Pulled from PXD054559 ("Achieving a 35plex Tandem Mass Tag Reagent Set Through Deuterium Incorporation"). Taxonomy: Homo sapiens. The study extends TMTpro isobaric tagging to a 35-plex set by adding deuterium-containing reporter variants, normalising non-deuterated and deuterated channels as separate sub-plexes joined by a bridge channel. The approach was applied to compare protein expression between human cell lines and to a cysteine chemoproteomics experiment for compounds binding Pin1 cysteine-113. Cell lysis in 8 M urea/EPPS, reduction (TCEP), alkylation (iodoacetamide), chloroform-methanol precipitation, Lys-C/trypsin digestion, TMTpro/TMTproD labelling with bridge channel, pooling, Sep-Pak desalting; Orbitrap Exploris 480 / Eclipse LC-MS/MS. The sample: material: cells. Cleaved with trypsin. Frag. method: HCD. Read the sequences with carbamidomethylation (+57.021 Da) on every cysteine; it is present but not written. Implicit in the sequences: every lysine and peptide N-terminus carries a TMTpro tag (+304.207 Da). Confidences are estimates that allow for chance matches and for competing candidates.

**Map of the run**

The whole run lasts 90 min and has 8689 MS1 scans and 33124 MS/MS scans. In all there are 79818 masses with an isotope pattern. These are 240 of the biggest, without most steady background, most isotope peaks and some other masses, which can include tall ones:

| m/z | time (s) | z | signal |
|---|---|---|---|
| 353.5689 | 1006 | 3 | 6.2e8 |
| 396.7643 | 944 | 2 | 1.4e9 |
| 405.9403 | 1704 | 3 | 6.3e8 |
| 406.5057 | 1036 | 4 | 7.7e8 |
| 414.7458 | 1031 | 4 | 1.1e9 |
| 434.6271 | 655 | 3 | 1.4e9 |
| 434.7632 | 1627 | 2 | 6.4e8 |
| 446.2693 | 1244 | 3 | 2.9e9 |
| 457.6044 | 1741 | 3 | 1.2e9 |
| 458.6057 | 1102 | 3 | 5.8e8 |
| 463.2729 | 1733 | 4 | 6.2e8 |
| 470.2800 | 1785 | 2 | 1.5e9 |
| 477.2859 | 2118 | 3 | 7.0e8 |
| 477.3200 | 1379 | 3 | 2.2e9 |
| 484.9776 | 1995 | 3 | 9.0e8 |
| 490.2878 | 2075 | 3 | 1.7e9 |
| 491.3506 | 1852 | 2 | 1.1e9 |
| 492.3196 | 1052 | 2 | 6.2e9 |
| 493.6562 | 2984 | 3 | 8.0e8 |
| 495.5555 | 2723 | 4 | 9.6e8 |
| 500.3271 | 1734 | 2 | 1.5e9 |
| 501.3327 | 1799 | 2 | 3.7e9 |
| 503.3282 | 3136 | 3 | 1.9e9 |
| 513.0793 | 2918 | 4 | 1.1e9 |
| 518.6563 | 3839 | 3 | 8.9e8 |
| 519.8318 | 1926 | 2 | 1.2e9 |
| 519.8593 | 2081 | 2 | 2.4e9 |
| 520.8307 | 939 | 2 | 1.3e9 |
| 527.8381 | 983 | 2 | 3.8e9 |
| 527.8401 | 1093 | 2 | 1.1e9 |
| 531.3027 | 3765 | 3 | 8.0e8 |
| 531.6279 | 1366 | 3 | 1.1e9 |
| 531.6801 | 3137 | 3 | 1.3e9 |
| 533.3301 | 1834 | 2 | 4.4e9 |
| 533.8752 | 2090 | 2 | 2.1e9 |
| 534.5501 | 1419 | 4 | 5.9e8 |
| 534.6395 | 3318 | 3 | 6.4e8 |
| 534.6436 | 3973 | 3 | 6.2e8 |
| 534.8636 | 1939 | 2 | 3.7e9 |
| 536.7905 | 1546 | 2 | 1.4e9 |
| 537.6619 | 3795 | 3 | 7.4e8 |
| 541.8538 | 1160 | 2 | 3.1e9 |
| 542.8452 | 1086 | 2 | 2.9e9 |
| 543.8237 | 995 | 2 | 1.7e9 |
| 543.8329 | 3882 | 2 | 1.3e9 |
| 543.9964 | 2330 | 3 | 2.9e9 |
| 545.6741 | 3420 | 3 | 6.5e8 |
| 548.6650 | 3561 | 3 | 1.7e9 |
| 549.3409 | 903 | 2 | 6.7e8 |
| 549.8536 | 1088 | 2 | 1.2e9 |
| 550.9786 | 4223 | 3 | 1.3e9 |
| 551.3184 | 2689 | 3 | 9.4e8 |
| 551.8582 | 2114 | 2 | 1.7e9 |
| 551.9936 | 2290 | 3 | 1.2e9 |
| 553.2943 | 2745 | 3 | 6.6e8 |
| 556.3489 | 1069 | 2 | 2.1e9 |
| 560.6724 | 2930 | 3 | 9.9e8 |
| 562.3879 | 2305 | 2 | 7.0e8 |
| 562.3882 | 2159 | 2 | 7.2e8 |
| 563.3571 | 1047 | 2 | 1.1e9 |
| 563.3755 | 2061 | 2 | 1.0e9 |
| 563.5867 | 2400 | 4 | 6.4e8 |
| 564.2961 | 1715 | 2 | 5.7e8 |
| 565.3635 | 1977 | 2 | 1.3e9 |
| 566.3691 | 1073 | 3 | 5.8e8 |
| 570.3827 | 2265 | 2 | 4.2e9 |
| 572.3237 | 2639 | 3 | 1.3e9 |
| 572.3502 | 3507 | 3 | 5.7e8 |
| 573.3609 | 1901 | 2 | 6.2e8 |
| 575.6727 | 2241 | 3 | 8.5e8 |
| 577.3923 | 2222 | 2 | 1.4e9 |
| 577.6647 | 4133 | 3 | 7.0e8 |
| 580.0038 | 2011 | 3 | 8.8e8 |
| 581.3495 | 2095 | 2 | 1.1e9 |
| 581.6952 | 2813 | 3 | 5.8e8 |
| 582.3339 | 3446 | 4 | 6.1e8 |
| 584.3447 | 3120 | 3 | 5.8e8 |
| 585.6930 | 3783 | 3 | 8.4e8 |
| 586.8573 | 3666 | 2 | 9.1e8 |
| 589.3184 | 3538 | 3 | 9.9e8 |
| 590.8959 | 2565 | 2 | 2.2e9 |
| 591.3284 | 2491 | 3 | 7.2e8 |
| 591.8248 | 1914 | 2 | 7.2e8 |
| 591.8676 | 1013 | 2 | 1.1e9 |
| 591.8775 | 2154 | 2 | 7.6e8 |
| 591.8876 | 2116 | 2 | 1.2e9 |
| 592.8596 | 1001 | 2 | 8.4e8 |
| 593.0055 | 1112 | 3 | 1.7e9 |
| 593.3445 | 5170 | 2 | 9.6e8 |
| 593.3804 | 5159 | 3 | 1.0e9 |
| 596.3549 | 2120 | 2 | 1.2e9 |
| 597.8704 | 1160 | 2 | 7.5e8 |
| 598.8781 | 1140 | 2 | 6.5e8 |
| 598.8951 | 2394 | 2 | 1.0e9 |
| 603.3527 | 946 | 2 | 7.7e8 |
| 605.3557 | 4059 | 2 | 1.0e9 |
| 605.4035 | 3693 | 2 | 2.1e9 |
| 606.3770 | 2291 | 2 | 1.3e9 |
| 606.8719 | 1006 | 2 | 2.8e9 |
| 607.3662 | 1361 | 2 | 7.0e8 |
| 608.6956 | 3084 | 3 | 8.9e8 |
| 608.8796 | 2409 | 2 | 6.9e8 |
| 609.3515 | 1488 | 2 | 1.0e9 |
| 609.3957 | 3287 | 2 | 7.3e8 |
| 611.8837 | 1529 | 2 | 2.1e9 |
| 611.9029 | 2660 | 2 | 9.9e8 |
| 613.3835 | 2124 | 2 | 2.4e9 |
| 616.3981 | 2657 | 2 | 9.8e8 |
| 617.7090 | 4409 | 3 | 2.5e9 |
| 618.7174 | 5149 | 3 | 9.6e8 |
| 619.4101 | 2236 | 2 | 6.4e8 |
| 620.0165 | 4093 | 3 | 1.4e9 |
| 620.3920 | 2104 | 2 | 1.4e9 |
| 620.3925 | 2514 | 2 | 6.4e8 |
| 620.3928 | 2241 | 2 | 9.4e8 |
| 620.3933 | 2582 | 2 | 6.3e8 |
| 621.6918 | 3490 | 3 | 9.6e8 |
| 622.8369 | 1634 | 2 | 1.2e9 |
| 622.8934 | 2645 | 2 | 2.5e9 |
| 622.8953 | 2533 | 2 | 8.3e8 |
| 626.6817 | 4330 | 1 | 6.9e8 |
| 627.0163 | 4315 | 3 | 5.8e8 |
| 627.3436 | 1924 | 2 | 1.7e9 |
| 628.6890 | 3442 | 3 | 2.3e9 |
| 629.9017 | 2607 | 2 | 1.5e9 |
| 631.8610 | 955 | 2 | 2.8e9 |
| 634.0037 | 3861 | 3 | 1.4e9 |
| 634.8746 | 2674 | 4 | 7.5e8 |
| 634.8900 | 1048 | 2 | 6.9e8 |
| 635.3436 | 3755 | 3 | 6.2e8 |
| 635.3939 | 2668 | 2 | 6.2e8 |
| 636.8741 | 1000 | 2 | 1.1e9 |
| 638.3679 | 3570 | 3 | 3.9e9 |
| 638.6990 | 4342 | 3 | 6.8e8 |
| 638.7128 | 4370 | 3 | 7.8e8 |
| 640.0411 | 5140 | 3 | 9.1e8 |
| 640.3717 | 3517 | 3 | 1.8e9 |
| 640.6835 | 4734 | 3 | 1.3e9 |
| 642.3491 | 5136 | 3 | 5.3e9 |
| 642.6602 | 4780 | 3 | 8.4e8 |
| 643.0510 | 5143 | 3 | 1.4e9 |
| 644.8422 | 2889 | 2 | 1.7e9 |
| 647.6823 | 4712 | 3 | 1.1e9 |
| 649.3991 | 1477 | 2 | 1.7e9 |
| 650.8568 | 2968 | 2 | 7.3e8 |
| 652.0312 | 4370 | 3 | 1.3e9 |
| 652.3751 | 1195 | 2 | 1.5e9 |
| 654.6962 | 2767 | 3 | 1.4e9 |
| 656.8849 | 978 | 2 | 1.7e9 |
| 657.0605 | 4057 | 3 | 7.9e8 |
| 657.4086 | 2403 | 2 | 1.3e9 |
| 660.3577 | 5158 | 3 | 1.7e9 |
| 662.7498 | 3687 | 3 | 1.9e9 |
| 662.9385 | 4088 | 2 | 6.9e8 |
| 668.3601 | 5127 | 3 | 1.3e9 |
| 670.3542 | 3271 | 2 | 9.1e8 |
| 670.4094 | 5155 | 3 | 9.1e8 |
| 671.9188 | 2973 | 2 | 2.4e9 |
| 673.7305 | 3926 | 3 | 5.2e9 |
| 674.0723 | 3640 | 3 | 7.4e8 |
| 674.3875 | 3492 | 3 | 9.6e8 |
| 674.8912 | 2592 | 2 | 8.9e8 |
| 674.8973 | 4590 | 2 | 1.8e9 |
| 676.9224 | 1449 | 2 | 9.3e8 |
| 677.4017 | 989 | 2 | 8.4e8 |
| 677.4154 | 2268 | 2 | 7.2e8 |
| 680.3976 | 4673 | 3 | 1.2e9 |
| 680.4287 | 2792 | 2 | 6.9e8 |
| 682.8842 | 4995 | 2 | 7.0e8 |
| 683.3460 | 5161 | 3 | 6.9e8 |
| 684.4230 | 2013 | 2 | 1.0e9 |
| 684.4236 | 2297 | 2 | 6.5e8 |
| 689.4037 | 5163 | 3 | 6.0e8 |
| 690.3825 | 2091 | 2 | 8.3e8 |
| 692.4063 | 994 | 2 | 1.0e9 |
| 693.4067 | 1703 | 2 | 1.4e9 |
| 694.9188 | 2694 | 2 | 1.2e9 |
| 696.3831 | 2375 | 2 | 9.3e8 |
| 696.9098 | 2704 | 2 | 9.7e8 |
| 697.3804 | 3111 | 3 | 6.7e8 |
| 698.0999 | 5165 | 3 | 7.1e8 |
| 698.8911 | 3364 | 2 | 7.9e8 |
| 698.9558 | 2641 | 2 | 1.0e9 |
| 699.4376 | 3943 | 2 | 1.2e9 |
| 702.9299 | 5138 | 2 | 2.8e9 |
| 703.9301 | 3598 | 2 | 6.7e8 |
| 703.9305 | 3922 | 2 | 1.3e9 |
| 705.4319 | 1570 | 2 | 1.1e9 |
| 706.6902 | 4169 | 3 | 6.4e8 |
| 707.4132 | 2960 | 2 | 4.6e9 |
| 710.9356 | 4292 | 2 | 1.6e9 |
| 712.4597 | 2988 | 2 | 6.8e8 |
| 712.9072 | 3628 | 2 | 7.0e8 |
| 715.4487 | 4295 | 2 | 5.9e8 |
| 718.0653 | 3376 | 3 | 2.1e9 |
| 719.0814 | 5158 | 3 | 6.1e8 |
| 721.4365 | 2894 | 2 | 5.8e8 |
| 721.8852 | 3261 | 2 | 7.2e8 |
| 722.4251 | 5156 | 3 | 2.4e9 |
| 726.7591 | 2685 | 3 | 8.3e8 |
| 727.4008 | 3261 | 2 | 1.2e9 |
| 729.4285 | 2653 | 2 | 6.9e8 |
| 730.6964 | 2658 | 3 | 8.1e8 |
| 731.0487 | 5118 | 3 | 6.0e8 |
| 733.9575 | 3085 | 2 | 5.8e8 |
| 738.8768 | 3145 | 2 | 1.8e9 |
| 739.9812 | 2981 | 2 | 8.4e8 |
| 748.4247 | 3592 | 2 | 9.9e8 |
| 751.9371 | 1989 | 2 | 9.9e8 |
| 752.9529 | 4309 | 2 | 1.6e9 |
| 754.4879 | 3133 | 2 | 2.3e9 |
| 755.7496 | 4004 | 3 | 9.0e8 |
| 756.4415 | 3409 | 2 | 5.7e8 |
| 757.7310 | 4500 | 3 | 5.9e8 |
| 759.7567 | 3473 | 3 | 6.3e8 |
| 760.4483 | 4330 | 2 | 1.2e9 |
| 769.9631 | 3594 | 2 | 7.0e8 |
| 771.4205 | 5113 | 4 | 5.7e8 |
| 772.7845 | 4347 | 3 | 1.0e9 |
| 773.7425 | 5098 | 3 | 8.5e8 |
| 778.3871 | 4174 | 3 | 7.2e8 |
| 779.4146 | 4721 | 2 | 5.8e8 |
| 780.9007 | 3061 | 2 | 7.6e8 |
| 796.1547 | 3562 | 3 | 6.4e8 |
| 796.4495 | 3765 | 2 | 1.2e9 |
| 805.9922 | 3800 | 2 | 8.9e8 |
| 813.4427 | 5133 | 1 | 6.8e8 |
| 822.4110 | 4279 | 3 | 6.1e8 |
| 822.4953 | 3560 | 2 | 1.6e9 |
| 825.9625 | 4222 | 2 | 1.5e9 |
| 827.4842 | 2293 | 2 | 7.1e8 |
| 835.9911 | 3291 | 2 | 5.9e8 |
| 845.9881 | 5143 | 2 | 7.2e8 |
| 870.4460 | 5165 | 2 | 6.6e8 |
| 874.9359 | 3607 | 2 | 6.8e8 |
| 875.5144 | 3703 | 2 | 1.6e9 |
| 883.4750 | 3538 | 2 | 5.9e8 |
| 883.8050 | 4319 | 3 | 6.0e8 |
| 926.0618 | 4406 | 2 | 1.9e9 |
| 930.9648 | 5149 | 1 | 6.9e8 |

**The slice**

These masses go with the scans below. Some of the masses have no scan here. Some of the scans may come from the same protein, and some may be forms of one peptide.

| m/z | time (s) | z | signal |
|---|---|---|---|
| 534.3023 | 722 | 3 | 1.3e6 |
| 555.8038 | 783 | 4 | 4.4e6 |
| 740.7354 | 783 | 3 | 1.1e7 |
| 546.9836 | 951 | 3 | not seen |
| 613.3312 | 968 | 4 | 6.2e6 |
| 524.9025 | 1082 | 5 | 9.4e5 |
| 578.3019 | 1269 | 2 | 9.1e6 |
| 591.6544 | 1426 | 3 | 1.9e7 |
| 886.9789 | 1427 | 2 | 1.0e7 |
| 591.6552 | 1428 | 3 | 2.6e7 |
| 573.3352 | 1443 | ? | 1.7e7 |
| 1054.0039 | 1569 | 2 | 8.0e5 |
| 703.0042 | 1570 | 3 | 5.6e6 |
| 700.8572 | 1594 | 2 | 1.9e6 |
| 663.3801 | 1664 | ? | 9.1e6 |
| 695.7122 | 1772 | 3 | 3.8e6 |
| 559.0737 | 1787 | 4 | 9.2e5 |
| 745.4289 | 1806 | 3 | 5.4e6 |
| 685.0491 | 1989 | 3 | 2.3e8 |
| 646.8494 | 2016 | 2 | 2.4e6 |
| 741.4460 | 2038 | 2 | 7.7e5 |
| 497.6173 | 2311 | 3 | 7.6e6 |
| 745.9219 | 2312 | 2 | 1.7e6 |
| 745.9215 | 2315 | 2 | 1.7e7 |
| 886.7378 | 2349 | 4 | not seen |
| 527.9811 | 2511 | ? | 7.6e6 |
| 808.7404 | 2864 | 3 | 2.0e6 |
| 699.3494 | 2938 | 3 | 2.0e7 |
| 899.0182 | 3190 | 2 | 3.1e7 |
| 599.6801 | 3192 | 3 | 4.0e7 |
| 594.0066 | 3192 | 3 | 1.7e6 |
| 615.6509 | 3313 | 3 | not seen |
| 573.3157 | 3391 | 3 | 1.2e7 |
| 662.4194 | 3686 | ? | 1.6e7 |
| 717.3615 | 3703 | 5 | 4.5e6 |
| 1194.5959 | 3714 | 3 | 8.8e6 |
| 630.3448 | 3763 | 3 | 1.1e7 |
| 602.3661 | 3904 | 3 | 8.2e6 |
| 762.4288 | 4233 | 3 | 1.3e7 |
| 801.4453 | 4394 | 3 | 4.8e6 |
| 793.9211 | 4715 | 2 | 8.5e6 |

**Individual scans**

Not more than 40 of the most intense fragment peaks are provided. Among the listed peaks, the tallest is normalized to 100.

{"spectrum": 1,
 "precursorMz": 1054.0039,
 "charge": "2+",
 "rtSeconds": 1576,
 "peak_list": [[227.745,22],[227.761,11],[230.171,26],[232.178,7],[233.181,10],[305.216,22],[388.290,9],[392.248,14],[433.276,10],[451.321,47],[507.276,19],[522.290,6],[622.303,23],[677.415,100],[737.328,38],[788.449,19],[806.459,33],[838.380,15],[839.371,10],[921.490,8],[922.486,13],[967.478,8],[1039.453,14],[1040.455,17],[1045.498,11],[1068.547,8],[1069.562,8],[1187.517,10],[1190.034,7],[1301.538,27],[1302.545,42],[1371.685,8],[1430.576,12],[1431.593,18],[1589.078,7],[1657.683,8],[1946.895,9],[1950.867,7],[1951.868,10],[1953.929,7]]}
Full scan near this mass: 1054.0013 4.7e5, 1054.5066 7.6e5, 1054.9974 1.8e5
Putative peptide: SDDDTSNFDEPEK (99%)
Marked peaks: 305.22 [tag ion] | 392.25 [b1] | 451.32 [y1] | 507.28 [b2] | 622.30 [b3] | 677.42 [y3] | 737.33 [b4] | 788.45 [y4-H2O] | 806.46 [y4] | 838.38 [b5] | 921.49 [y5] | 1039.45 [b7] | 1040.46 [b7 13C] | 1045.50 [precursor-NH3++] | 1068.55 [y6] | 1301.54 [b9] | 1302.55 [b9 13C] | 1430.58 [b10]

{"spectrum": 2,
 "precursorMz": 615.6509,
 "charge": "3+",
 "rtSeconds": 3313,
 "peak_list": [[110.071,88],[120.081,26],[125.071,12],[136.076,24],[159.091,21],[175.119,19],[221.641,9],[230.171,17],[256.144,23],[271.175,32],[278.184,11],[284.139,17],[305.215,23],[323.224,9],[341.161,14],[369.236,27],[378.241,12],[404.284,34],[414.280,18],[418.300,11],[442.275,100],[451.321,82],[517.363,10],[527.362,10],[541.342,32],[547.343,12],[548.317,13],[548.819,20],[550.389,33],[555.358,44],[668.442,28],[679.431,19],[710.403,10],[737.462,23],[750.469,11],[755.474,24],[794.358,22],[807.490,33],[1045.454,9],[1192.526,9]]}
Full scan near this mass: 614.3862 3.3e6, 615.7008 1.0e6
Putative peptide: VHLFSYPCSQFR (90%)
Marked peaks: 110.07 [immonium H] | 120.08 [immonium F] | 136.08 [immonium Y] | 175.12 [y1] | 271.18 [b2++] | 305.22 [tag ion] | 404.28 [b1] | 541.34 [b2] | 794.36 [y6]

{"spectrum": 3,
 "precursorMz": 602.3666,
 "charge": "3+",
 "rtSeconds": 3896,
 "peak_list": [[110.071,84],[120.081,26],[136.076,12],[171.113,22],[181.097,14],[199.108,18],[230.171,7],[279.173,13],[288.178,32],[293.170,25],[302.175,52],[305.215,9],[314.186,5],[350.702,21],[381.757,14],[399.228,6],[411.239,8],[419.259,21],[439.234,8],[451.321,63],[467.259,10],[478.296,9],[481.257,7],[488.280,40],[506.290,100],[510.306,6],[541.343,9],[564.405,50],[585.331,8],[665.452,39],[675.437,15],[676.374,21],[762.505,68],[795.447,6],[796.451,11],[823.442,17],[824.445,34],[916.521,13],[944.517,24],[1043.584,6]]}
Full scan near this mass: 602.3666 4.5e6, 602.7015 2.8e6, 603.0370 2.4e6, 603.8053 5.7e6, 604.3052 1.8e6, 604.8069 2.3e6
Putative peptide: NSPPPFVPTLK (99%)
Marked peaks: 120.08 [immonium F] | 171.11 [internal-PT-CO] | 181.10 [internal-PT-H2O] | 199.11 [internal-PT] | 305.22 [tag ion] | 381.76 [y4++] | 419.26 [b1] | 439.23 [internal-PPPF] | 451.32 [y1] | 478.30 [a2] | 488.28 [b2-H2O] | 506.29 [b2] | 564.41 [y2] | 585.33 [b3-H2O] | 665.45 [y3] | 762.51 [y4] | 916.52 [a6] | 944.52 [b6] | 1043.58 [b7]

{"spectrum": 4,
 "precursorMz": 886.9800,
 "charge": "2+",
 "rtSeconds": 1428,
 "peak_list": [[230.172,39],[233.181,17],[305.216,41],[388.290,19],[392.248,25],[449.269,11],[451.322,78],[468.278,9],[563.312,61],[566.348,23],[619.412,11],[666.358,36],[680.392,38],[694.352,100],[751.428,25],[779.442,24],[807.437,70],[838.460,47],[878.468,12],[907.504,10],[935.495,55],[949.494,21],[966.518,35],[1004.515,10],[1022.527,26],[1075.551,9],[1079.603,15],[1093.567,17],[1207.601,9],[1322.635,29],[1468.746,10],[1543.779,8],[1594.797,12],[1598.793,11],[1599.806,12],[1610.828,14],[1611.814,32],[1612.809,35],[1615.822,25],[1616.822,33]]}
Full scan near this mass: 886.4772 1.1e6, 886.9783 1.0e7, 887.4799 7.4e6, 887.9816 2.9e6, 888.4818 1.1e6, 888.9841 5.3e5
Putative peptide: SGNMIQSANDK (99%)
Marked peaks: 305.22 [tag ion] | 392.25 [b1] | 449.27 [b2] | 451.32 [y1] | 563.31 [b3] | 566.35 [y2] | 666.36 [a4] | 680.39 [y3] | 694.35 [b4] | 751.43 [y4] | 779.44 [a5] | 807.44 [b5] | 838.46 [y5] | 878.47 [precursor-NH3++] | 907.50 [a6] | 935.50 [b6] | 949.49 [y6-NH3] | 966.52 [y6] | 1004.52 [b7-H2O] | 1022.53 [b7] | 1075.55 [b8-H2O] | 1079.60 [y7] | 1093.57 [b8] | 1207.60 [b9] | 1322.64 [b10]

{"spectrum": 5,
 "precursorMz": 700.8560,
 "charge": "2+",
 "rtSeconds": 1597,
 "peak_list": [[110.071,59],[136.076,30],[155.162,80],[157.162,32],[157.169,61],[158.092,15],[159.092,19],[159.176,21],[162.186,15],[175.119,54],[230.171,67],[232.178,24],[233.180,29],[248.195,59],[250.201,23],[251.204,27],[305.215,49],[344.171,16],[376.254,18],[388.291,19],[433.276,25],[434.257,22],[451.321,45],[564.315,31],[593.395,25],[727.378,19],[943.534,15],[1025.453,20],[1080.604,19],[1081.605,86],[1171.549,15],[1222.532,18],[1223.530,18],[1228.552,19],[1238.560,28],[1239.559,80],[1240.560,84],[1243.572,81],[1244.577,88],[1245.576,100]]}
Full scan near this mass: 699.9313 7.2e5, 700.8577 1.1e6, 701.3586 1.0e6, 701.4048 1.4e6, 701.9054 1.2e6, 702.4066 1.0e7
Putative peptide: AGMYQGQWR (99%)
Marked peaks: 136.08 [immonium Y] | 158.09 [y1-NH3] | 159.09 [immonium W] | 175.12 [y1] | 305.22 [tag ion] | 344.17 [y2-NH3] | 376.25 [b1] | 433.28 [b2] | 564.32 [b3] | 727.38 [b4] | 1025.45 [y8]

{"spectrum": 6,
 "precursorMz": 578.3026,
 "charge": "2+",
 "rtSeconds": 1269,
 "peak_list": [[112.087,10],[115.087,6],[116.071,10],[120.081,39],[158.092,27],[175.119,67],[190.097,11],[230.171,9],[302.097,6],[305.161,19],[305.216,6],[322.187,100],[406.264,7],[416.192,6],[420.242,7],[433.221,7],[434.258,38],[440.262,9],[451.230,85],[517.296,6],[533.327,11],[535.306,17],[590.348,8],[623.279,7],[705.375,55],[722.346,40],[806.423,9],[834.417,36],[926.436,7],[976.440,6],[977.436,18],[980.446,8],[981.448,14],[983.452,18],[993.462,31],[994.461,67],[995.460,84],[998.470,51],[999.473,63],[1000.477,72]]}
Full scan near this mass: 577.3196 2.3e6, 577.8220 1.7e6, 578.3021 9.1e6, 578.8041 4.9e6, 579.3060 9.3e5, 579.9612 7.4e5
Putative peptide: EVGDEFR (99%)
Marked peaks: 112.09 [immonium R-NH3] | 120.08 [immonium F] | 158.09 [y1-NH3] | 175.12 [y1] | 302.10 [internal-GDE] | 305.16 [y2-NH3] | 305.22 [tag ion] | 322.19 [y2] | 406.26 [a1] | 433.22 [y3-H2O] | 434.26 [b1] | 451.23 [y3] | 533.33 [b2] | 590.35 [b3] | 623.28 [y5] | 705.38 [b4] | 722.35 [y6] | 806.42 [a5] | 834.42 [b5]

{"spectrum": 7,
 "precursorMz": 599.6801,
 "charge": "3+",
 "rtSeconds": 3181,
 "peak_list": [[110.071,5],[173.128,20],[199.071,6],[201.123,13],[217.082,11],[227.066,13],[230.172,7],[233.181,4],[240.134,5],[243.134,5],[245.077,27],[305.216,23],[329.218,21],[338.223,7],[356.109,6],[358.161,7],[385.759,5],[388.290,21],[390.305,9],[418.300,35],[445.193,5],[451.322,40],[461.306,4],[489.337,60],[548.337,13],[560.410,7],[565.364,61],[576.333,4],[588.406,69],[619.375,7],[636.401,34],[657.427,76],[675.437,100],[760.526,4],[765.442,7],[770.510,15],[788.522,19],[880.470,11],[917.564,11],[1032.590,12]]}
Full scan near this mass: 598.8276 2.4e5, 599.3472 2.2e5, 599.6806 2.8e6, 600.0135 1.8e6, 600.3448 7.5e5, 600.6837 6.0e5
Putative peptide: IAVSIEDEANK (99%)
Marked peaks: 173.13 [internal-SI-CO] | 201.12 [internal-SI] | 217.08 [internal-ED-CO] | 227.07 [internal-ED-H2O] | 243.13 [internal-IE] | 245.08 [internal-ED] | 305.22 [tag ion] | 358.16 [internal-IED] | 390.31 [a1] | 418.30 [b1] | 445.19 [internal-SIED] | 451.32 [y1] | 489.34 [b2] | 548.34 [y2-NH3] | 560.41 [a3] | 565.36 [y2] | 588.41 [b3] | 619.38 [y3-NH3] | 636.40 [y3] | 657.43 [b4-H2O] | 675.44 [b4] | 760.53 [a5] | 765.44 [y4] | 770.51 [b5-H2O] | 788.52 [b5] | 880.47 [y5] | 917.56 [b6] | 1032.59 [b7]

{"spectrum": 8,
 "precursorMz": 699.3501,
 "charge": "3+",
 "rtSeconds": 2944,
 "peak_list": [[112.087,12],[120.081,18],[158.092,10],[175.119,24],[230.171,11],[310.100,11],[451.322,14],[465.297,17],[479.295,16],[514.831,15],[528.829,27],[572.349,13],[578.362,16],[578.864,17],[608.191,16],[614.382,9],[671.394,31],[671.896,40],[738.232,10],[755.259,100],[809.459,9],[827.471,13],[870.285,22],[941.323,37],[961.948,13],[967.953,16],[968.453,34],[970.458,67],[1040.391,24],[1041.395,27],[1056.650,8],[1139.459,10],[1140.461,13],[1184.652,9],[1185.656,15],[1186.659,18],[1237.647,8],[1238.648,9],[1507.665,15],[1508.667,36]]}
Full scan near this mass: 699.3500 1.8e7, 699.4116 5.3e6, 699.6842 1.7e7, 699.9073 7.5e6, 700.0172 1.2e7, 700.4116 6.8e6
Putative peptide: none found

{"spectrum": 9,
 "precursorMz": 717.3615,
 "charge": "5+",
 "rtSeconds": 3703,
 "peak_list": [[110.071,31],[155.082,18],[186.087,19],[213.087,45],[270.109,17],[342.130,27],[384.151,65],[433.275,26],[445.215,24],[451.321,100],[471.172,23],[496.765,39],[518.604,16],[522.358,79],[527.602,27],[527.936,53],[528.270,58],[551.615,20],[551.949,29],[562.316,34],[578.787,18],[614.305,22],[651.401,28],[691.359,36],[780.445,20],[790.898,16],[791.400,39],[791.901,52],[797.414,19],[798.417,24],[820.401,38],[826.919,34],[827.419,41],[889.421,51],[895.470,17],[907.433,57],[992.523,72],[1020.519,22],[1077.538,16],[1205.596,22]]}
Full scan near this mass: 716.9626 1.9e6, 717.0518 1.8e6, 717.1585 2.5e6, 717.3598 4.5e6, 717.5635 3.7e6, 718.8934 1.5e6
Putative peptide: QEEESLGQVTDQVEVNAQNSVPDEEAK isolated at M+2 (60%); or QEEESLGQVTDQVEVN[Deamidated]AQNSVPDEEAK isolated at M+1 (15%); or QEEESLGQVTDQVEVNAQN[Deamidated]SVPDEEAK isolated at M+1 (15%)
A deamidated peptide is hard to tell from a heavier isotope of the unmodified one.
Marked peaks, taking the likeliest candidate: 186.09 [internal-GQ] | 213.09 [internal-PD] | 342.13 [internal-PDE] | 433.28 [b1] | 451.32 [y1] | 471.17 [internal-PDEE] | 496.77 [y6++] | 522.36 [y2] | 562.32 [b2] | 651.40 [y3] | 691.36 [b3] | 780.45 [y4] | 820.40 [b4] | 889.42 [b5-H2O] | 895.47 [y5] | 907.43 [b5] | 992.52 [y6] | 1020.52 [b6] | 1077.54 [b7] | 1205.60 [b8]

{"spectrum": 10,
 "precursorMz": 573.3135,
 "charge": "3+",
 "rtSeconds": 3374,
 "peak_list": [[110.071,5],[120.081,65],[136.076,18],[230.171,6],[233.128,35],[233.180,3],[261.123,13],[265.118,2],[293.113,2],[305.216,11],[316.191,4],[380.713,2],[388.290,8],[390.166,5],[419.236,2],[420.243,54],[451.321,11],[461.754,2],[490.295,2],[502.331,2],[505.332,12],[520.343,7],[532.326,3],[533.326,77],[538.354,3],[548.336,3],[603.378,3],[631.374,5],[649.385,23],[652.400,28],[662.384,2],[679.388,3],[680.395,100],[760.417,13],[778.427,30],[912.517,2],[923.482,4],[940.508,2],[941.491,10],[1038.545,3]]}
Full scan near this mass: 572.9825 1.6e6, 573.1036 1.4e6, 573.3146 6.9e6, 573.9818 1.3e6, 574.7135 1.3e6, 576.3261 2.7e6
Putative peptide: DLFPYEES[Dehydrated]K (80%); or DLFPYEE[Dehydrated]SK (10%)
Too few site-determining ions to place the modification firmly.
Marked peaks, taking the likeliest candidate: 120.08 [immonium F] | 136.08 [immonium Y] | 233.13 [internal-PY-CO] | 261.12 [internal-PY] | 265.12 [internal-YE-CO] | 293.11 [internal-YE] | 305.22 [tag ion] | 316.19 [y3-H2O++] | 380.71 [y4-H2O++] | 390.17 [internal-PYE] | 420.24 [b1] | 451.32 [y1] | 502.33 [y2-H2O] | 505.33 [a2] | 520.34 [y2] | 533.33 [b2] | 631.37 [y3-H2O] | 649.39 [y3] | 652.40 [a3] | 662.38 [b3-H2O] | 680.40 [b3] | 760.42 [y4-H2O] | 778.43 [y4] | 912.52 [a5] | 923.48 [y5-H2O] | 940.51 [b5] | 941.49 [y5] | 1038.55 [y6]

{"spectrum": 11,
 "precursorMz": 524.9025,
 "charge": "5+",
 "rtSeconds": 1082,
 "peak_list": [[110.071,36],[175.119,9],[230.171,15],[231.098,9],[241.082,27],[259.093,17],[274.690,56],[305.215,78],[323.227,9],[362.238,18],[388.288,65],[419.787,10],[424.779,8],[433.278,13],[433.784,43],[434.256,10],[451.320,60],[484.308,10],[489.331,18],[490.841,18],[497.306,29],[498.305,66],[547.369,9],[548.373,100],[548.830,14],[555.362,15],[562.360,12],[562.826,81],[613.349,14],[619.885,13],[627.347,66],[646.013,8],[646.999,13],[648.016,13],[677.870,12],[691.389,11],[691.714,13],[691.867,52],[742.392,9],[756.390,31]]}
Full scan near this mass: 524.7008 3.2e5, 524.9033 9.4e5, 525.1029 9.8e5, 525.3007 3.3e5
Putative peptide: EKEEEEEEKPK (99%)
Marked peaks: 231.10 [internal-EE-CO] | 241.08 [internal-EE-H2O] | 259.09 [internal-EE] | 274.69 [y2++] | 305.22 [tag ion] | 424.78 [b2-H2O++] | 433.78 [b2++] | 434.26 [b1] | 451.32 [y1] | 490.84 [y3++] | 498.31 [b3++] | 548.37 [y2] | 555.36 [y4++] | 562.83 [b4++] | 619.89 [y5++] | 627.35 [b5++] | 691.71 [b9+++] | 691.87 [b6++] | 756.39 [b7++]

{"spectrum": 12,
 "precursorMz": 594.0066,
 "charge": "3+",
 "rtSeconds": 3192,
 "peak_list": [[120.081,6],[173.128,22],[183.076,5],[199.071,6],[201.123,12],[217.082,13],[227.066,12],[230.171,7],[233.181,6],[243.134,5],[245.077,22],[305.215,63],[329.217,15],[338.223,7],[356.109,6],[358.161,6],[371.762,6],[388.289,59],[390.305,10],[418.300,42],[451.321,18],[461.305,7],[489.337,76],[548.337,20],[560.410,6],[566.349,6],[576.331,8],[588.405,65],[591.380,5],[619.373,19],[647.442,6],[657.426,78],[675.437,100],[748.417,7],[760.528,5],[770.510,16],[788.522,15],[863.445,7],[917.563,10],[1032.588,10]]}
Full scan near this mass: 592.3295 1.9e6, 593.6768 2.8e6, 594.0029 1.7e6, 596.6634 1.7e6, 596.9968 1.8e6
Compared with scan 7, the neutral mass is about 17.02 Da lighter. The peaks in common include scan 7's b1, b2, b3, b4, b5, b6, b7 and y1. Shifted by that mass: that scan's y2 to 548.34, y3 to 619.37, y4 to 748.42, y5 to 863.45.
Putative peptide: IAVSIEDEAN[Ammonia-loss]K (75%)
Marked peaks: 173.13 [internal-SI-CO] | 201.12 [internal-SI] | 217.08 [internal-ED-CO] | 227.07 [internal-ED-H2O] | 243.13 [internal-IE] | 245.08 [internal-ED] | 305.22 [tag ion] | 358.16 [internal-IED] | 390.31 [a1] | 418.30 [b1] | 451.32 [y1] | 489.34 [b2] | 548.34 [y2] | 560.41 [a3] | 588.41 [b3] | 619.37 [y3] | 647.44 [a4] | 657.43 [b4-H2O] | 675.44 [b4] | 748.42 [y4] | 760.53 [a5] | 770.51 [b5-H2O] | 788.52 [b5] | 863.45 [y5] | 917.56 [b6] | 1032.59 [b7]

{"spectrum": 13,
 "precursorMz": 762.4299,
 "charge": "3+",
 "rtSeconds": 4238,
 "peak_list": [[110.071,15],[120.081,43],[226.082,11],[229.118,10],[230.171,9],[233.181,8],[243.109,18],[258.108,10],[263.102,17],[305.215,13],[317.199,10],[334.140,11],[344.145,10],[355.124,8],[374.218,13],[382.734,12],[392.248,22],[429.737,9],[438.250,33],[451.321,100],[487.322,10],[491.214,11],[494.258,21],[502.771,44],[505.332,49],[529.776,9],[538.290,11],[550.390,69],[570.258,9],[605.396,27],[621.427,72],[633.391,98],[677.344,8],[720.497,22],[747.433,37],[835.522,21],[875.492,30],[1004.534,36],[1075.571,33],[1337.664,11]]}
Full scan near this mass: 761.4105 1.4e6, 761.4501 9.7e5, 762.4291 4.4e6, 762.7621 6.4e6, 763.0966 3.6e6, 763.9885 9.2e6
Putative peptide: SIQNQEAFDLDVAVK (99%)
Marked peaks: 120.08 [immonium F] | 229.12 [internal-DL] | 243.11 [internal-QN] | 258.11 [internal-QE] | 263.10 [internal-FD] | 305.22 [tag ion] | 334.14 [internal-AFD] | 344.15 [internal-DLD] | 392.25 [b1] | 451.32 [y1] | 487.32 [b2-H2O] | 491.21 [internal-FDLD] | 505.33 [b2] | 550.39 [y2] | 605.40 [a3] | 621.43 [y3] | 633.39 [b3] | 720.50 [y4] | 747.43 [b4] | 835.52 [y5] | 875.49 [b5] | 1004.53 [b6] | 1075.57 [b7] | 1337.66 [b9]

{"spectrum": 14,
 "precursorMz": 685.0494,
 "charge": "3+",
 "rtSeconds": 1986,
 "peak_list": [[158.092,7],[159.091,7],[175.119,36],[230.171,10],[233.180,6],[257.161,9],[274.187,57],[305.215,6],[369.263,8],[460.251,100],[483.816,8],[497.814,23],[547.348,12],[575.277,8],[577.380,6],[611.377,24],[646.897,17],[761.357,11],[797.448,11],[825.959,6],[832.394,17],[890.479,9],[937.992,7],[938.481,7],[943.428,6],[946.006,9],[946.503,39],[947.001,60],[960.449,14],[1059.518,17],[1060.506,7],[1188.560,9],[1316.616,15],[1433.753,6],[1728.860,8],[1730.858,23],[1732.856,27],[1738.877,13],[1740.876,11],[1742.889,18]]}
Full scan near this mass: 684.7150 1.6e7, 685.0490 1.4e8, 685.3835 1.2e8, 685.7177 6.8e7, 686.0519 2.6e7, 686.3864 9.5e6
Putative peptide: KQEVQAWDGEVR (99%)
Marked peaks: 158.09 [y1-NH3] | 159.09 [immonium W] | 175.12 [y1] | 257.16 [y2-NH3] | 274.19 [y2] | 305.22 [tag ion] | 369.26 [b1++] | 460.25 [y4] | 497.81 [b3++] | 547.35 [b4++] | 575.28 [y5] | 611.38 [b5++] | 646.90 [b6++] | 761.36 [y6] | 797.45 [b8++] | 825.96 [b9++] | 832.39 [y7] | 890.48 [b10++] | 943.43 [y8-NH3] | 960.45 [y8] | 1059.52 [y9] | 1188.56 [y10] | 1316.62 [y11]

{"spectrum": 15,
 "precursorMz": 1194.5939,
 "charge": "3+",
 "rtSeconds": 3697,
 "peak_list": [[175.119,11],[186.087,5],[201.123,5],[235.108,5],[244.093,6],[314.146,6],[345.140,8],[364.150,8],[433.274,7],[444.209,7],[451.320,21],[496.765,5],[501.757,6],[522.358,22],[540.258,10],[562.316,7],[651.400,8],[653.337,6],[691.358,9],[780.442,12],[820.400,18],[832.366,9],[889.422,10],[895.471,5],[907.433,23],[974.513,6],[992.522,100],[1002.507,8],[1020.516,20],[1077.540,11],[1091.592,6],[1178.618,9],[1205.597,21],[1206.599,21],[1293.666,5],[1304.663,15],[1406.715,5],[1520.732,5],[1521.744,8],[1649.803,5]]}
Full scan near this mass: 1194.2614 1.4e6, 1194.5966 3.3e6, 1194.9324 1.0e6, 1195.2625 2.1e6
Putative peptide: QEEESLGQVTDQVEVNAQN[Deamidated]SVPDEEAK (60%); or QEEESLGQVTDQ[Deamidated]VEVNAQNSVPDEEAK (15%); or QEEESLGQVTDQVEVN[Deamidated]AQNSVPDEEAK (15%); or QEEESLGQVTDQVEVNAQNSVPDEEAK isolated at M+1 (5%)
Marked peaks, taking the likeliest candidate: 186.09 [internal-GQ] | 201.12 [internal-SL] | 244.09 [internal-DQ] | 314.15 [internal-NAQ] | 345.14 [internal-TDQ] | 433.27 [b1] | 444.21 [internal-QVTD] | 451.32 [y1] | 496.77 [y6++] | 522.36 [y2] | 562.32 [b2] | 651.40 [y3] | 691.36 [b3] | 780.44 [y4] | 820.40 [b4] | 889.42 [b5-H2O] | 895.47 [y5] | 907.43 [b5] | 974.51 [y6-H2O] | 992.52 [y6] | 1002.51 [b6-H2O] | 1020.52 [b6] | 1077.54 [b7] | 1091.59 [y7] | 1178.62 [y8] | 1205.60 [b8] | 1206.60 [b8 13C] | 1304.66 [b9] | 1520.73 [b11] | 1521.74 [b11 13C]

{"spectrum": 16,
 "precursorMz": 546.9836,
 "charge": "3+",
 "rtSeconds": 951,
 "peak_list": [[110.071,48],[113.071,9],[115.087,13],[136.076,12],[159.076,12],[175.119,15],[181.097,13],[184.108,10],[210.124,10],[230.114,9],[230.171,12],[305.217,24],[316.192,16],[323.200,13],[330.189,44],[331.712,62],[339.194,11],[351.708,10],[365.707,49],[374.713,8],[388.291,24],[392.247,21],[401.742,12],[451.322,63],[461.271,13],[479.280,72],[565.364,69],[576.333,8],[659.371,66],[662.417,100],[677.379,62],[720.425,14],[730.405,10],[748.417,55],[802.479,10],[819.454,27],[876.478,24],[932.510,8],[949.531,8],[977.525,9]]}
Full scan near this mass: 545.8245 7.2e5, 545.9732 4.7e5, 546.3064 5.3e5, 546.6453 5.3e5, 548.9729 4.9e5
Putative peptide: SSPTAAGTPNK (99%)
Marked peaks: 159.08 [internal-GT] | 230.11 [internal-AGT] | 305.22 [tag ion] | 323.20 [y3-NH3++] | 331.71 [y3++] | 392.25 [b1] | 401.74 [y5-H2O++] | 451.32 [y1] | 461.27 [b2-H2O] | 479.28 [b2] | 565.36 [y2] | 576.33 [b3] | 659.37 [b4-H2O] | 662.42 [y3] | 677.38 [b4] | 720.43 [a5] | 730.41 [b5-H2O] | 748.42 [b5] | 802.48 [y5-H2O] | 819.45 [b6] | 876.48 [b7] | 949.53 [a8] | 977.53 [b8]

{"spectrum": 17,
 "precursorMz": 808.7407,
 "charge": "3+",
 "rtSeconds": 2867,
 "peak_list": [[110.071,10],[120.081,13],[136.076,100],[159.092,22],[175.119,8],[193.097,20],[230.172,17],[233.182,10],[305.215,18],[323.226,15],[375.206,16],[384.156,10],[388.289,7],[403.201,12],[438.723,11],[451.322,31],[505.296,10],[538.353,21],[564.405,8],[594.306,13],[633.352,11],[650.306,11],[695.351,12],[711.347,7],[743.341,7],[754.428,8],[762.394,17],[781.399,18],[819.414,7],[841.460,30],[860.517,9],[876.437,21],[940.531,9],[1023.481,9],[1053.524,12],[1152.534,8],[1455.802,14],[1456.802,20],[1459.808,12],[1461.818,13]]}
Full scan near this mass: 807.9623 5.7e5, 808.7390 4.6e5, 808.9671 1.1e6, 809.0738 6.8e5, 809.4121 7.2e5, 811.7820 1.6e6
Putative peptide: AEQEGGM[Oxidation]QFWVSSESK (99%)
Marked peaks: 120.08 [immonium F] | 159.09 [immonium W] | 305.22 [tag ion] | 451.32 [y1] | 505.30 [b2] | 538.35 [y2] | 633.35 [b3] | 754.43 [y4] | 762.39 [b4] | 819.41 [b5] | 841.46 [y5] | 876.44 [b6] | 940.53 [y6] | 1023.48 [b7]

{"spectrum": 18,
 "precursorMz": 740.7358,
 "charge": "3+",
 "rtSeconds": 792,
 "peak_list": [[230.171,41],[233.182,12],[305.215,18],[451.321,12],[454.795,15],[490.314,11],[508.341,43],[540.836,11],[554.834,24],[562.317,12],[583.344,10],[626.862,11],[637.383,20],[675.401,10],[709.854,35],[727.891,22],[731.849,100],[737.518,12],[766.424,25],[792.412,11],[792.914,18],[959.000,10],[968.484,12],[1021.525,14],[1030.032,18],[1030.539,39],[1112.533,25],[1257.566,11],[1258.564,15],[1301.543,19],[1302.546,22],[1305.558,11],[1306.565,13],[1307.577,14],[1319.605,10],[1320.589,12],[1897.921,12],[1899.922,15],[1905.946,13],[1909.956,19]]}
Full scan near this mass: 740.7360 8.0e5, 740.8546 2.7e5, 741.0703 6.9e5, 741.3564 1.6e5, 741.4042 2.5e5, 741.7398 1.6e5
Putative peptide: KGNAEGSSDEEGK (99%)
Marked peaks: 305.22 [tag ion] | 451.32 [y1] | 454.80 [b3++] | 490.31 [b4++] | 508.34 [y2] | 554.83 [b5++] | 583.34 [b6++] | 626.86 [b7++] | 637.38 [y3] | 727.89 [b9++] | 737.52 [b1] | 766.42 [y4] | 792.41 [b10++] | 792.91 [b10++ 13C] | 968.48 [y6] | 1112.53 [y8]

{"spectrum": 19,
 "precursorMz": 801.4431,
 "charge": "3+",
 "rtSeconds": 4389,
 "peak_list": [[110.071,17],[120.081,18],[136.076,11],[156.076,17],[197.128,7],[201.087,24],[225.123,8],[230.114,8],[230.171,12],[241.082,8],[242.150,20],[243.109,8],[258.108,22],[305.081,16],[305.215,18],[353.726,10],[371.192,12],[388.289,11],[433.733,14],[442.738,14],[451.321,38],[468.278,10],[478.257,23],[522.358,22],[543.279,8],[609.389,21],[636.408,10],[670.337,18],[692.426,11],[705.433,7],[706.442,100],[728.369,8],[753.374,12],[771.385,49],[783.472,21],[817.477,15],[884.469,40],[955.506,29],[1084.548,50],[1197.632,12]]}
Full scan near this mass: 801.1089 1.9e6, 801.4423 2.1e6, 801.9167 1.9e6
Putative peptide: YSDTIAELQELQPSAK isolated at M+1 (98%)
Marked peaks: 136.08 [immonium Y] | 201.09 [internal-AE] | 230.11 [internal-QE-CO] | 242.15 [internal-LQ] | 258.11 [internal-QE] | 305.22 [tag ion] | 353.73 [y4++] | 371.19 [internal-ELQ] | 451.32 [y1] | 468.28 [b1] | 522.36 [y2] | 609.39 [y3] | 670.34 [b3] | 706.44 [y4] | 753.37 [b4-H2O] | 771.39 [b4] | 817.48 [y5-NH3] | 884.47 [b5] | 955.51 [b6] | 1084.55 [b7] | 1197.63 [b8]

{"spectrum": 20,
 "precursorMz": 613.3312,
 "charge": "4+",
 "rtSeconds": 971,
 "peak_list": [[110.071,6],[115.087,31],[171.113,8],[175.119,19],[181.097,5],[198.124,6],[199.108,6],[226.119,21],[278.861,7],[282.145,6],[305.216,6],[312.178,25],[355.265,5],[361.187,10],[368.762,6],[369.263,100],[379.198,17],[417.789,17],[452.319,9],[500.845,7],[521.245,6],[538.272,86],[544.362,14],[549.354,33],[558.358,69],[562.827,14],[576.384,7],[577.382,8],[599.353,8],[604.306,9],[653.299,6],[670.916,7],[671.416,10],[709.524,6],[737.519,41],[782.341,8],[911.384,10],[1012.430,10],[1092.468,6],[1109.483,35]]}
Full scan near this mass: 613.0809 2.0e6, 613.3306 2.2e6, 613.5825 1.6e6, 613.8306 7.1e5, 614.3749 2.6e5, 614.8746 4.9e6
Putative peptide: KPPPSPQPTEEDPEHR isolated at M+1 (99%)
Marked peaks: 110.07 [immonium H] | 171.11 [internal-PT-CO] | 175.12 [y1] | 181.10 [internal-PT-H2O] | 198.12 [internal-PQ-CO] | 199.11 [internal-PT] | 226.12 [internal-PQ] | 282.15 [internal-PPS] | 305.22 [tag ion] | 312.18 [y2] | 369.26 [b1++] | 379.20 [internal-PPPS] | 417.79 [b2++] | 521.25 [y4-NH3] | 538.27 [y4] | 549.35 [b5-H2O++] | 558.36 [b5++] | 604.31 [internal-PPPSPQ] | 653.30 [y5] | 670.92 [b7++] | 671.42 [b7++ 13C] | 709.52 [a1] | 737.52 [b1] | 782.34 [y6] | 911.38 [y7] | 1012.43 [y8] | 1092.47 [y9-NH3] | 1109.48 [y9]

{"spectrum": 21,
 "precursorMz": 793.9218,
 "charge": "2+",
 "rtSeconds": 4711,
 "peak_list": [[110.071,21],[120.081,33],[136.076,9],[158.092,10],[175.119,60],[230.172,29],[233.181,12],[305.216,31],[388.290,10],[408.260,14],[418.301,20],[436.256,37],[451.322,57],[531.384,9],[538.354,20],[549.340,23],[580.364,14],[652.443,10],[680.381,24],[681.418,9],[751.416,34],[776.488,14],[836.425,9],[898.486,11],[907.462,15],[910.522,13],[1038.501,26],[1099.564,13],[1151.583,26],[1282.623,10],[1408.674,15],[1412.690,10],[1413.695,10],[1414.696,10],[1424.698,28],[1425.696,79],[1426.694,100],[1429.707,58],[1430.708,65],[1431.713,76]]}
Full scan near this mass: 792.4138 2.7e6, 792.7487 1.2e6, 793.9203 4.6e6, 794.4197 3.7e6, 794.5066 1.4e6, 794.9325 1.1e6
Putative peptide: MIMAFSNLAER (99%)
Marked peaks: 120.08 [immonium F] | 158.09 [y1-NH3] | 175.12 [y1] | 305.22 [tag ion] | 408.26 [a1] | 436.26 [b1] | 549.34 [b2] | 680.38 [b3] | 751.42 [b4] | 836.43 [y7] | 898.49 [b5] | 907.46 [y8] | 1038.50 [y9] | 1099.56 [b7] | 1151.58 [y10]

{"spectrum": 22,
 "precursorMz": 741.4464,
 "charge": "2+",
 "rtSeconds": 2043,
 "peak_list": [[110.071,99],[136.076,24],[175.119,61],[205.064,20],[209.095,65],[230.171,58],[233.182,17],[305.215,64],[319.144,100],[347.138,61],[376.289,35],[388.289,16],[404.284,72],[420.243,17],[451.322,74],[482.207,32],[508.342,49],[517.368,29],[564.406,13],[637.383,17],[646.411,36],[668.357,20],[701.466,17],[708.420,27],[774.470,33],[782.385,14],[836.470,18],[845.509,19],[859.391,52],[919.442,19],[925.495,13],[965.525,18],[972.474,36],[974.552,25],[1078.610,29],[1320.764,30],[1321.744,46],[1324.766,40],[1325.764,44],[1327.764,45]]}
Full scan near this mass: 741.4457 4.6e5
Putative peptide: VLEQAEGK (99%)
Marked peaks: 305.22 [tag ion] | 376.29 [a1] | 404.28 [b1] | 451.32 [y1] | 508.34 [y2] | 517.37 [b2] | 637.38 [y3] | 646.41 [b3] | 708.42 [y4] | 774.47 [b4] | 845.51 [b5] | 965.53 [y6] | 974.55 [b6] | 1078.61 [y7]

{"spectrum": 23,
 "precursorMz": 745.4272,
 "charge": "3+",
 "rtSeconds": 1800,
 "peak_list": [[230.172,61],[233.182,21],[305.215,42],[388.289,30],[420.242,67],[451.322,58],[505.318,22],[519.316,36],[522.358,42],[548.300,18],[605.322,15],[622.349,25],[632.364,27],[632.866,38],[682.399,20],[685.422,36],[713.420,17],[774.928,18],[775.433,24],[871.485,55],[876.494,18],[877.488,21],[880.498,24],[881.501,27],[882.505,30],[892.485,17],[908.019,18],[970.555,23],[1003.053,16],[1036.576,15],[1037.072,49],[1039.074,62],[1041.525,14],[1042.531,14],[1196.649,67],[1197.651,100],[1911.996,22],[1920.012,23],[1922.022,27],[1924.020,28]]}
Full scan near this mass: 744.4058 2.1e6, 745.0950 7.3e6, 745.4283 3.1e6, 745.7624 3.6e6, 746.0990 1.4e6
Putative peptide: DQGKPEVGEYAK isolated at M+1 (99%)
Marked peaks: 305.22 [tag ion] | 420.24 [b1] | 451.32 [y1] | 519.32 [b4++] | 522.36 [y2] | 548.30 [b2] | 605.32 [b3] | 632.36 [b6++] | 632.87 [b6++ 13C] | 685.42 [y3] | 774.93 [b9++] | 775.43 [b9++ 13C] | 871.49 [y5] | 970.56 [y6] | 1196.65 [y8] | 1197.65 [y8 13C]

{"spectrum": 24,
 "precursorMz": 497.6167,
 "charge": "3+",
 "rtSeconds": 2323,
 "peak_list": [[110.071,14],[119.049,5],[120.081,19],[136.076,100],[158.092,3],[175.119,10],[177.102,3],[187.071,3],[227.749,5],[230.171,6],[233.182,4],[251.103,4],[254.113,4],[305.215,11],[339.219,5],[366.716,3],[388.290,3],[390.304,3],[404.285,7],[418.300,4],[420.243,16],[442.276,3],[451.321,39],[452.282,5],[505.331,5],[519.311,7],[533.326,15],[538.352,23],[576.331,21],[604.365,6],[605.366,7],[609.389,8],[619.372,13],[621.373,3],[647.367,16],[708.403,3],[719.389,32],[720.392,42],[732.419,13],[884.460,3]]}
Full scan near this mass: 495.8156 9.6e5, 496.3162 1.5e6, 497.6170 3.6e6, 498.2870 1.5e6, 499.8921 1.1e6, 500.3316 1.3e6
Putative peptide: DLADYASK (99%)
Marked peaks: 136.08 [immonium Y] | 187.07 [internal-AD] | 305.22 [tag ion] | 420.24 [b1] | 451.32 [y1] | 505.33 [a2] | 533.33 [b2] | 538.35 [y2] | 604.37 [b3] | 609.39 [y3] | 719.39 [b4]

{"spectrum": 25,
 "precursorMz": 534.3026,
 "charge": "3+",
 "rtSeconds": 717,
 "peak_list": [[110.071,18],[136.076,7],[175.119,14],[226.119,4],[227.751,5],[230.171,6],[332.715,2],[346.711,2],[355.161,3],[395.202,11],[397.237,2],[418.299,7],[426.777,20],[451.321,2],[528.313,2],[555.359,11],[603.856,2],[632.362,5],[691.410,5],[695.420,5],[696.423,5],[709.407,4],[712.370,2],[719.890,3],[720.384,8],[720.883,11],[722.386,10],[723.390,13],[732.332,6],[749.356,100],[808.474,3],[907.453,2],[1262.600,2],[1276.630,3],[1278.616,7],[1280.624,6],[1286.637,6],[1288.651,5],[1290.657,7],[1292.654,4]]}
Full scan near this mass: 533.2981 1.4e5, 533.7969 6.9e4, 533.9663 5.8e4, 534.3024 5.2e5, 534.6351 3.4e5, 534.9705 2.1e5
Putative peptide: KDPQEGYR (95%)
Marked peaks: 136.08 [immonium Y] | 175.12 [y1] | 226.12 [internal-PQ] | 355.16 [internal-PQE] | 395.20 [y3] | 426.78 [b2++] | 603.86 [b5++] | 632.36 [b6++] | 732.33 [y6-NH3] | 749.36 [y6]

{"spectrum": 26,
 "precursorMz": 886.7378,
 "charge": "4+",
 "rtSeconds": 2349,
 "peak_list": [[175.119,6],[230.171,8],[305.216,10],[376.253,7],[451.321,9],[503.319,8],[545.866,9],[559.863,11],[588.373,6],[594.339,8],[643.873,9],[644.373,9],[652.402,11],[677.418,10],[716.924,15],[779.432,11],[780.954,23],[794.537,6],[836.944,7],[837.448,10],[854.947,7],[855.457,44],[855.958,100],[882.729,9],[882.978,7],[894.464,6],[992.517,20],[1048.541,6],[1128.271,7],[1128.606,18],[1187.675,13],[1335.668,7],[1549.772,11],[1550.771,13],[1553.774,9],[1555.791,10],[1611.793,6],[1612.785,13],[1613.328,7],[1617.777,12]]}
Putative peptide: GKPNIGQEQPVDDAAEVPQREPEK (99%)
Marked peaks: 305.22 [tag ion] | 451.32 [y1] | 503.32 [b4++] | 559.86 [b5++] | 588.37 [b6++] | 594.34 [y7++] | 643.87 [y8++] | 644.37 [y8++ 13C] | 652.40 [b7++] | 677.42 [y3] | 716.92 [b8++] | 779.43 [y11++] | 780.95 [b9++] | 794.54 [b2] | 836.94 [y12++] | 837.45 [y12++ 13C] | 894.46 [y13++] | 992.52 [y15++] | 1187.68 [y7]

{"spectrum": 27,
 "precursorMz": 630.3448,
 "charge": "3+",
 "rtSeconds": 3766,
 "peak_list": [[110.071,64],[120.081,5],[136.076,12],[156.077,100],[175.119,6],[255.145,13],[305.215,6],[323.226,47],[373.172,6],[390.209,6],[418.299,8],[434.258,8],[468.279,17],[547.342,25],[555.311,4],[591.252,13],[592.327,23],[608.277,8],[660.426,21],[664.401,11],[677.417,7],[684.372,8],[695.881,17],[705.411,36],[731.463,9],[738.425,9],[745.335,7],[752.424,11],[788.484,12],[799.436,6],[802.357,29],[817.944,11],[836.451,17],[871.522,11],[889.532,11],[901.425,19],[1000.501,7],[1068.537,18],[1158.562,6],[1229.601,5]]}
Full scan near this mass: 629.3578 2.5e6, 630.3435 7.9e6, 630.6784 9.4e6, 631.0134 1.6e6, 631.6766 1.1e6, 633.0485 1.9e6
Putative peptide: LEIAGTVVGHW[Dioxidation]AGSR (90%)
Marked peaks: 110.07 [immonium H] | 175.12 [y1] | 305.22 [tag ion] | 373.17 [y6++] | 390.21 [y4] | 418.30 [b1] | 547.34 [b2] | 591.25 [y5-NH3] | 608.28 [y5] | 660.43 [b3] | 731.46 [b4] | 745.34 [y6] | 788.48 [b5] | 802.36 [y7] | 871.52 [b6-H2O] | 889.53 [b6] | 901.43 [y8] | 1000.50 [y9] | 1158.56 [y11] | 1229.60 [y12]

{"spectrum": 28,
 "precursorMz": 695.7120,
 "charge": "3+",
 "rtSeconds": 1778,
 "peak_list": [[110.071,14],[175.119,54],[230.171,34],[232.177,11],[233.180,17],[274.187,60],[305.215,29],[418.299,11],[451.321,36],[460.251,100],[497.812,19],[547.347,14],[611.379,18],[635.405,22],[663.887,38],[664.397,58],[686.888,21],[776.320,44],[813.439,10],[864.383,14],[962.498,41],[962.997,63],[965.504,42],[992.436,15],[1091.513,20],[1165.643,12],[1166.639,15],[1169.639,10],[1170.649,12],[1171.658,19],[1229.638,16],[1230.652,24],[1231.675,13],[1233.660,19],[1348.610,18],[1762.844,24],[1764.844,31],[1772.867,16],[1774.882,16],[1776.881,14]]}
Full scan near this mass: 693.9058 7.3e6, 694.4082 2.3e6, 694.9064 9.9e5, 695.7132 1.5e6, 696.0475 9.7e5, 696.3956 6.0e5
Compared with scan 14, this peptide measures about 31.99 Da heavier. The peaks in common include scan 14's b3++, b4++, b5++, y1, y2 and y4. Shifted by that mass, divided by the ion's charge: scan 14's b8++ to 813.44, y7 to 864.38, y8 to 992.44, y9 to 1091.51, y11 to 1348.61.
Putative peptide: KQEVQAW[Dioxidation]DGEVR (85%)
Marked peaks: 175.12 [y1] | 274.19 [y2] | 305.22 [tag ion] | 460.25 [y4] | 497.81 [b3++] | 547.35 [b4++] | 611.38 [b5++] | 776.32 [y6-NH3] | 813.44 [b8++] | 864.38 [y7] | 992.44 [y8] | 1091.51 [y9] | 1348.61 [y11]

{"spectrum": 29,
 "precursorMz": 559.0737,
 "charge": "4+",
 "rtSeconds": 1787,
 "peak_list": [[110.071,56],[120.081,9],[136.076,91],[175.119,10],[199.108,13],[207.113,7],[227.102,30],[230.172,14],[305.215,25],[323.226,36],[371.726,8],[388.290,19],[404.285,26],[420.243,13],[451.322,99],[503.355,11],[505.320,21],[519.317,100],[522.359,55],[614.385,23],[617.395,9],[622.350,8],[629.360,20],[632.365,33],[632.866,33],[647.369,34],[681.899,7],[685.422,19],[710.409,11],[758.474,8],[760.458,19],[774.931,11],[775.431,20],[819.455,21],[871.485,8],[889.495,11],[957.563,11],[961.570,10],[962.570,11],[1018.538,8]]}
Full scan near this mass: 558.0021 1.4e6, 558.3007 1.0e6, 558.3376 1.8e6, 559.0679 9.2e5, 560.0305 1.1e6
Putative peptide: DQGKPEVGEYAK (99%)
Marked peaks: 136.08 [immonium Y] | 199.11 [internal-PE-CO] | 227.10 [internal-PE] | 305.22 [tag ion] | 420.24 [b1] | 451.32 [y1] | 519.32 [b4++] | 522.36 [y2] | 632.37 [b6++] | 632.87 [b6++ 13C] | 681.90 [b7++] | 685.42 [y3] | 710.41 [b8++] | 758.47 [internal-KPEV] | 774.93 [b9++] | 775.43 [b9++ 13C] | 871.49 [y5]

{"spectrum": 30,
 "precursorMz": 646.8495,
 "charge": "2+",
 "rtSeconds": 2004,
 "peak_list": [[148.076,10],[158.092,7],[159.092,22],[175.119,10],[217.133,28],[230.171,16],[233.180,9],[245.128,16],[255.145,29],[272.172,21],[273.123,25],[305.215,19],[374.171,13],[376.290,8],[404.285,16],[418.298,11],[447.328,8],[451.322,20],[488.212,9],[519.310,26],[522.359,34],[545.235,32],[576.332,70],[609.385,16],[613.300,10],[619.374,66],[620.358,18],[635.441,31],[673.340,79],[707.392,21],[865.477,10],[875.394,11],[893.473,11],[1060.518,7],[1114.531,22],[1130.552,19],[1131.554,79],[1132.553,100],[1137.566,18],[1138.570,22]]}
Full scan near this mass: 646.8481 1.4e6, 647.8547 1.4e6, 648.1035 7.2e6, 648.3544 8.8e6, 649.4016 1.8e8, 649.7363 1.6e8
Putative peptide: LSDSWQPR (99%)
Marked peaks: 158.09 [y1-NH3] | 159.09 [immonium W] | 175.12 [y1] | 255.15 [y2-NH3] | 272.17 [y2] | 305.22 [tag ion] | 418.30 [b1] | 620.36 [b3] | 673.34 [y5] | 707.39 [b4] | 865.48 [a5] | 875.39 [y7] | 893.47 [b5]

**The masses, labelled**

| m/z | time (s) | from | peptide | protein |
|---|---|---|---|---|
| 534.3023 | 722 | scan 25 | KDPQEGYR | DHX8 |
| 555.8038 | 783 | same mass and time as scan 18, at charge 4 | KGNAEGSSDEEGK | HDGF |
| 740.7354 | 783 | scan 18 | KGNAEGSSDEEGK | HDGF |
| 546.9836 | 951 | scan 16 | SSPTAAGTPNK | CALD1 |
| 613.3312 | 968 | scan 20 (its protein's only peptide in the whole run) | KPPPSPQPTEEDPEHR isolated at M+1 | OS9 (rests on one peptide) |
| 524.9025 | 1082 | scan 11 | EKEEEEEEKPK | CALD1 |
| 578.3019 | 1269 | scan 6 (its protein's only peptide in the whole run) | EVGDEFR | POFUT2 (rests on one peptide) |
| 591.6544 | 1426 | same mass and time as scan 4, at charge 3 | SGNMIQSANDK | CLASP1 |
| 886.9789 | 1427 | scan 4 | SGNMIQSANDK | CLASP1 |
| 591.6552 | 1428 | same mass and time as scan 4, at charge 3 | SGNMIQSANDK | CLASP1 |
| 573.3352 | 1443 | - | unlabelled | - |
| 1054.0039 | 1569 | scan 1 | SDDDTSNFDEPEK | CIT |
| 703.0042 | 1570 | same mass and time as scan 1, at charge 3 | SDDDTSNFDEPEK | CIT |
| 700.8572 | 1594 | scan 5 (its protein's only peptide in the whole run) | AGMYQGQWR | ILRUN (rests on one peptide) |
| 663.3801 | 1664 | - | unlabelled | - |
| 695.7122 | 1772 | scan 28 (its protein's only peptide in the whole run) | KQEVQAW[Dioxidation]DGEVR | USP5 (rests on one peptide) |
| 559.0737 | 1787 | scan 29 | DQGKPEVGEYAK | CIT |
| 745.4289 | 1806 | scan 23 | DQGKPEVGEYAK isolated at M+1 | CIT |
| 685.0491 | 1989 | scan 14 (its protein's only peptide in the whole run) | KQEVQAWDGEVR | USP5 (rests on one peptide) |
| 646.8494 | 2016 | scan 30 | LSDSWQPR | CD109 |
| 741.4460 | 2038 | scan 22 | VLEQAEGK | CHD7 |
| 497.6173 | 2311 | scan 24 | DLADYASK | UBE4A |
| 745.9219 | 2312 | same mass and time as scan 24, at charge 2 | DLADYASK | UBE4A |
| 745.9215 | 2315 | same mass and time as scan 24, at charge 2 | DLADYASK | UBE4A |
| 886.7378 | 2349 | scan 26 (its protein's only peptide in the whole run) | GKPNIGQEQPVDDAAEVPQREPEK | OS9 (rests on one peptide) |
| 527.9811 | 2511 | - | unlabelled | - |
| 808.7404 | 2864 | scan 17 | AEQEGGM[Oxidation]QFWVSSESK | CD109 |
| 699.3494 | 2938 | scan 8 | unlabelled | - |
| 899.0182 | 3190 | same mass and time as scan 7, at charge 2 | IAVSIEDEANK | FAM120A |
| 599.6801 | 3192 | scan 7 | IAVSIEDEANK | FAM120A |
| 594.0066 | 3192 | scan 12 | IAVSIEDEAN[Ammonia-loss]K (uncertain) | FAM120A, if the peptide is right |
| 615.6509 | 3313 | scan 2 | VHLFSYPCSQFR | EML1 |
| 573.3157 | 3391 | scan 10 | DLFPYEES[Dehydrated]K (site uncertain) | HDGF |
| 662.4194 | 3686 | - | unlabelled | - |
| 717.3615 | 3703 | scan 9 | QEEESLGQVTDQVEVNAQNSVPDEEAK isolated at M+2 (uncertain) | CALD1 |
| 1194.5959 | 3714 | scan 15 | QEEESLGQVTDQVEVNAQN[Deamidated]SVPDEEAK (modification uncertain) | CALD1 |
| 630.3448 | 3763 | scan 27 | LEIAGTVVGHW[Dioxidation]AGSR | FAM120A |
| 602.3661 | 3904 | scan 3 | NSPPPFVPTLK | CIT |
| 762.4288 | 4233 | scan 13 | SIQNQEAFDLDVAVK | CD109 |
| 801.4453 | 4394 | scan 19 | YSDTIAELQELQPSAK isolated at M+1 | CIT |
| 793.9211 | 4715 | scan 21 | MIMAFSNLAER | UBE4A |

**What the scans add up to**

- Scans 1, 3, 19, 23 and 29: 4 peptides of Citron Rho-interacting kinase (CIT, O14578). These scans cover residues 80-95, 370-393 and 615-626 of its 2027 residues.
- Scans 7 and 27: 2 peptides of Constitutive coactivator of PPAR-gamma-like protein 1 (FAM120A, Q9NZB2). These scans cover residues 583-593 and 947-961 of its 1118 residues. Scan 12 may belong here too.
- Scans 9, 11, 15 and 16: 3 peptides of Caldesmon (CALD1, Q05682). These scans cover residues 54-80, 189-199 and 723-733 of its 793 residues.
- Scans 10 and 18: 2 peptides of Hepatoma-derived growth factor (HDGF, P51858). These scans cover residues 62-70 and 126-138 of its 240 residues.
- Scans 13, 17 and 30: 3 peptides of CD109 antigen (CD109, Q6YHK3). These scans cover residues 1115-1138 and 1274-1288 of its 1445 residues.
- Scans 20 and 26: 2 peptides of Protein OS-9 (OS9, Q13438). These scans cover residues 379-402 and 525-540 of its 667 residues.
- Scans 21 and 24: 2 peptides of Ubiquitin conjugation factor E4 A (UBE4A, Q14139). These scans cover residues 767-774 and 960-970 of its 1066 residues.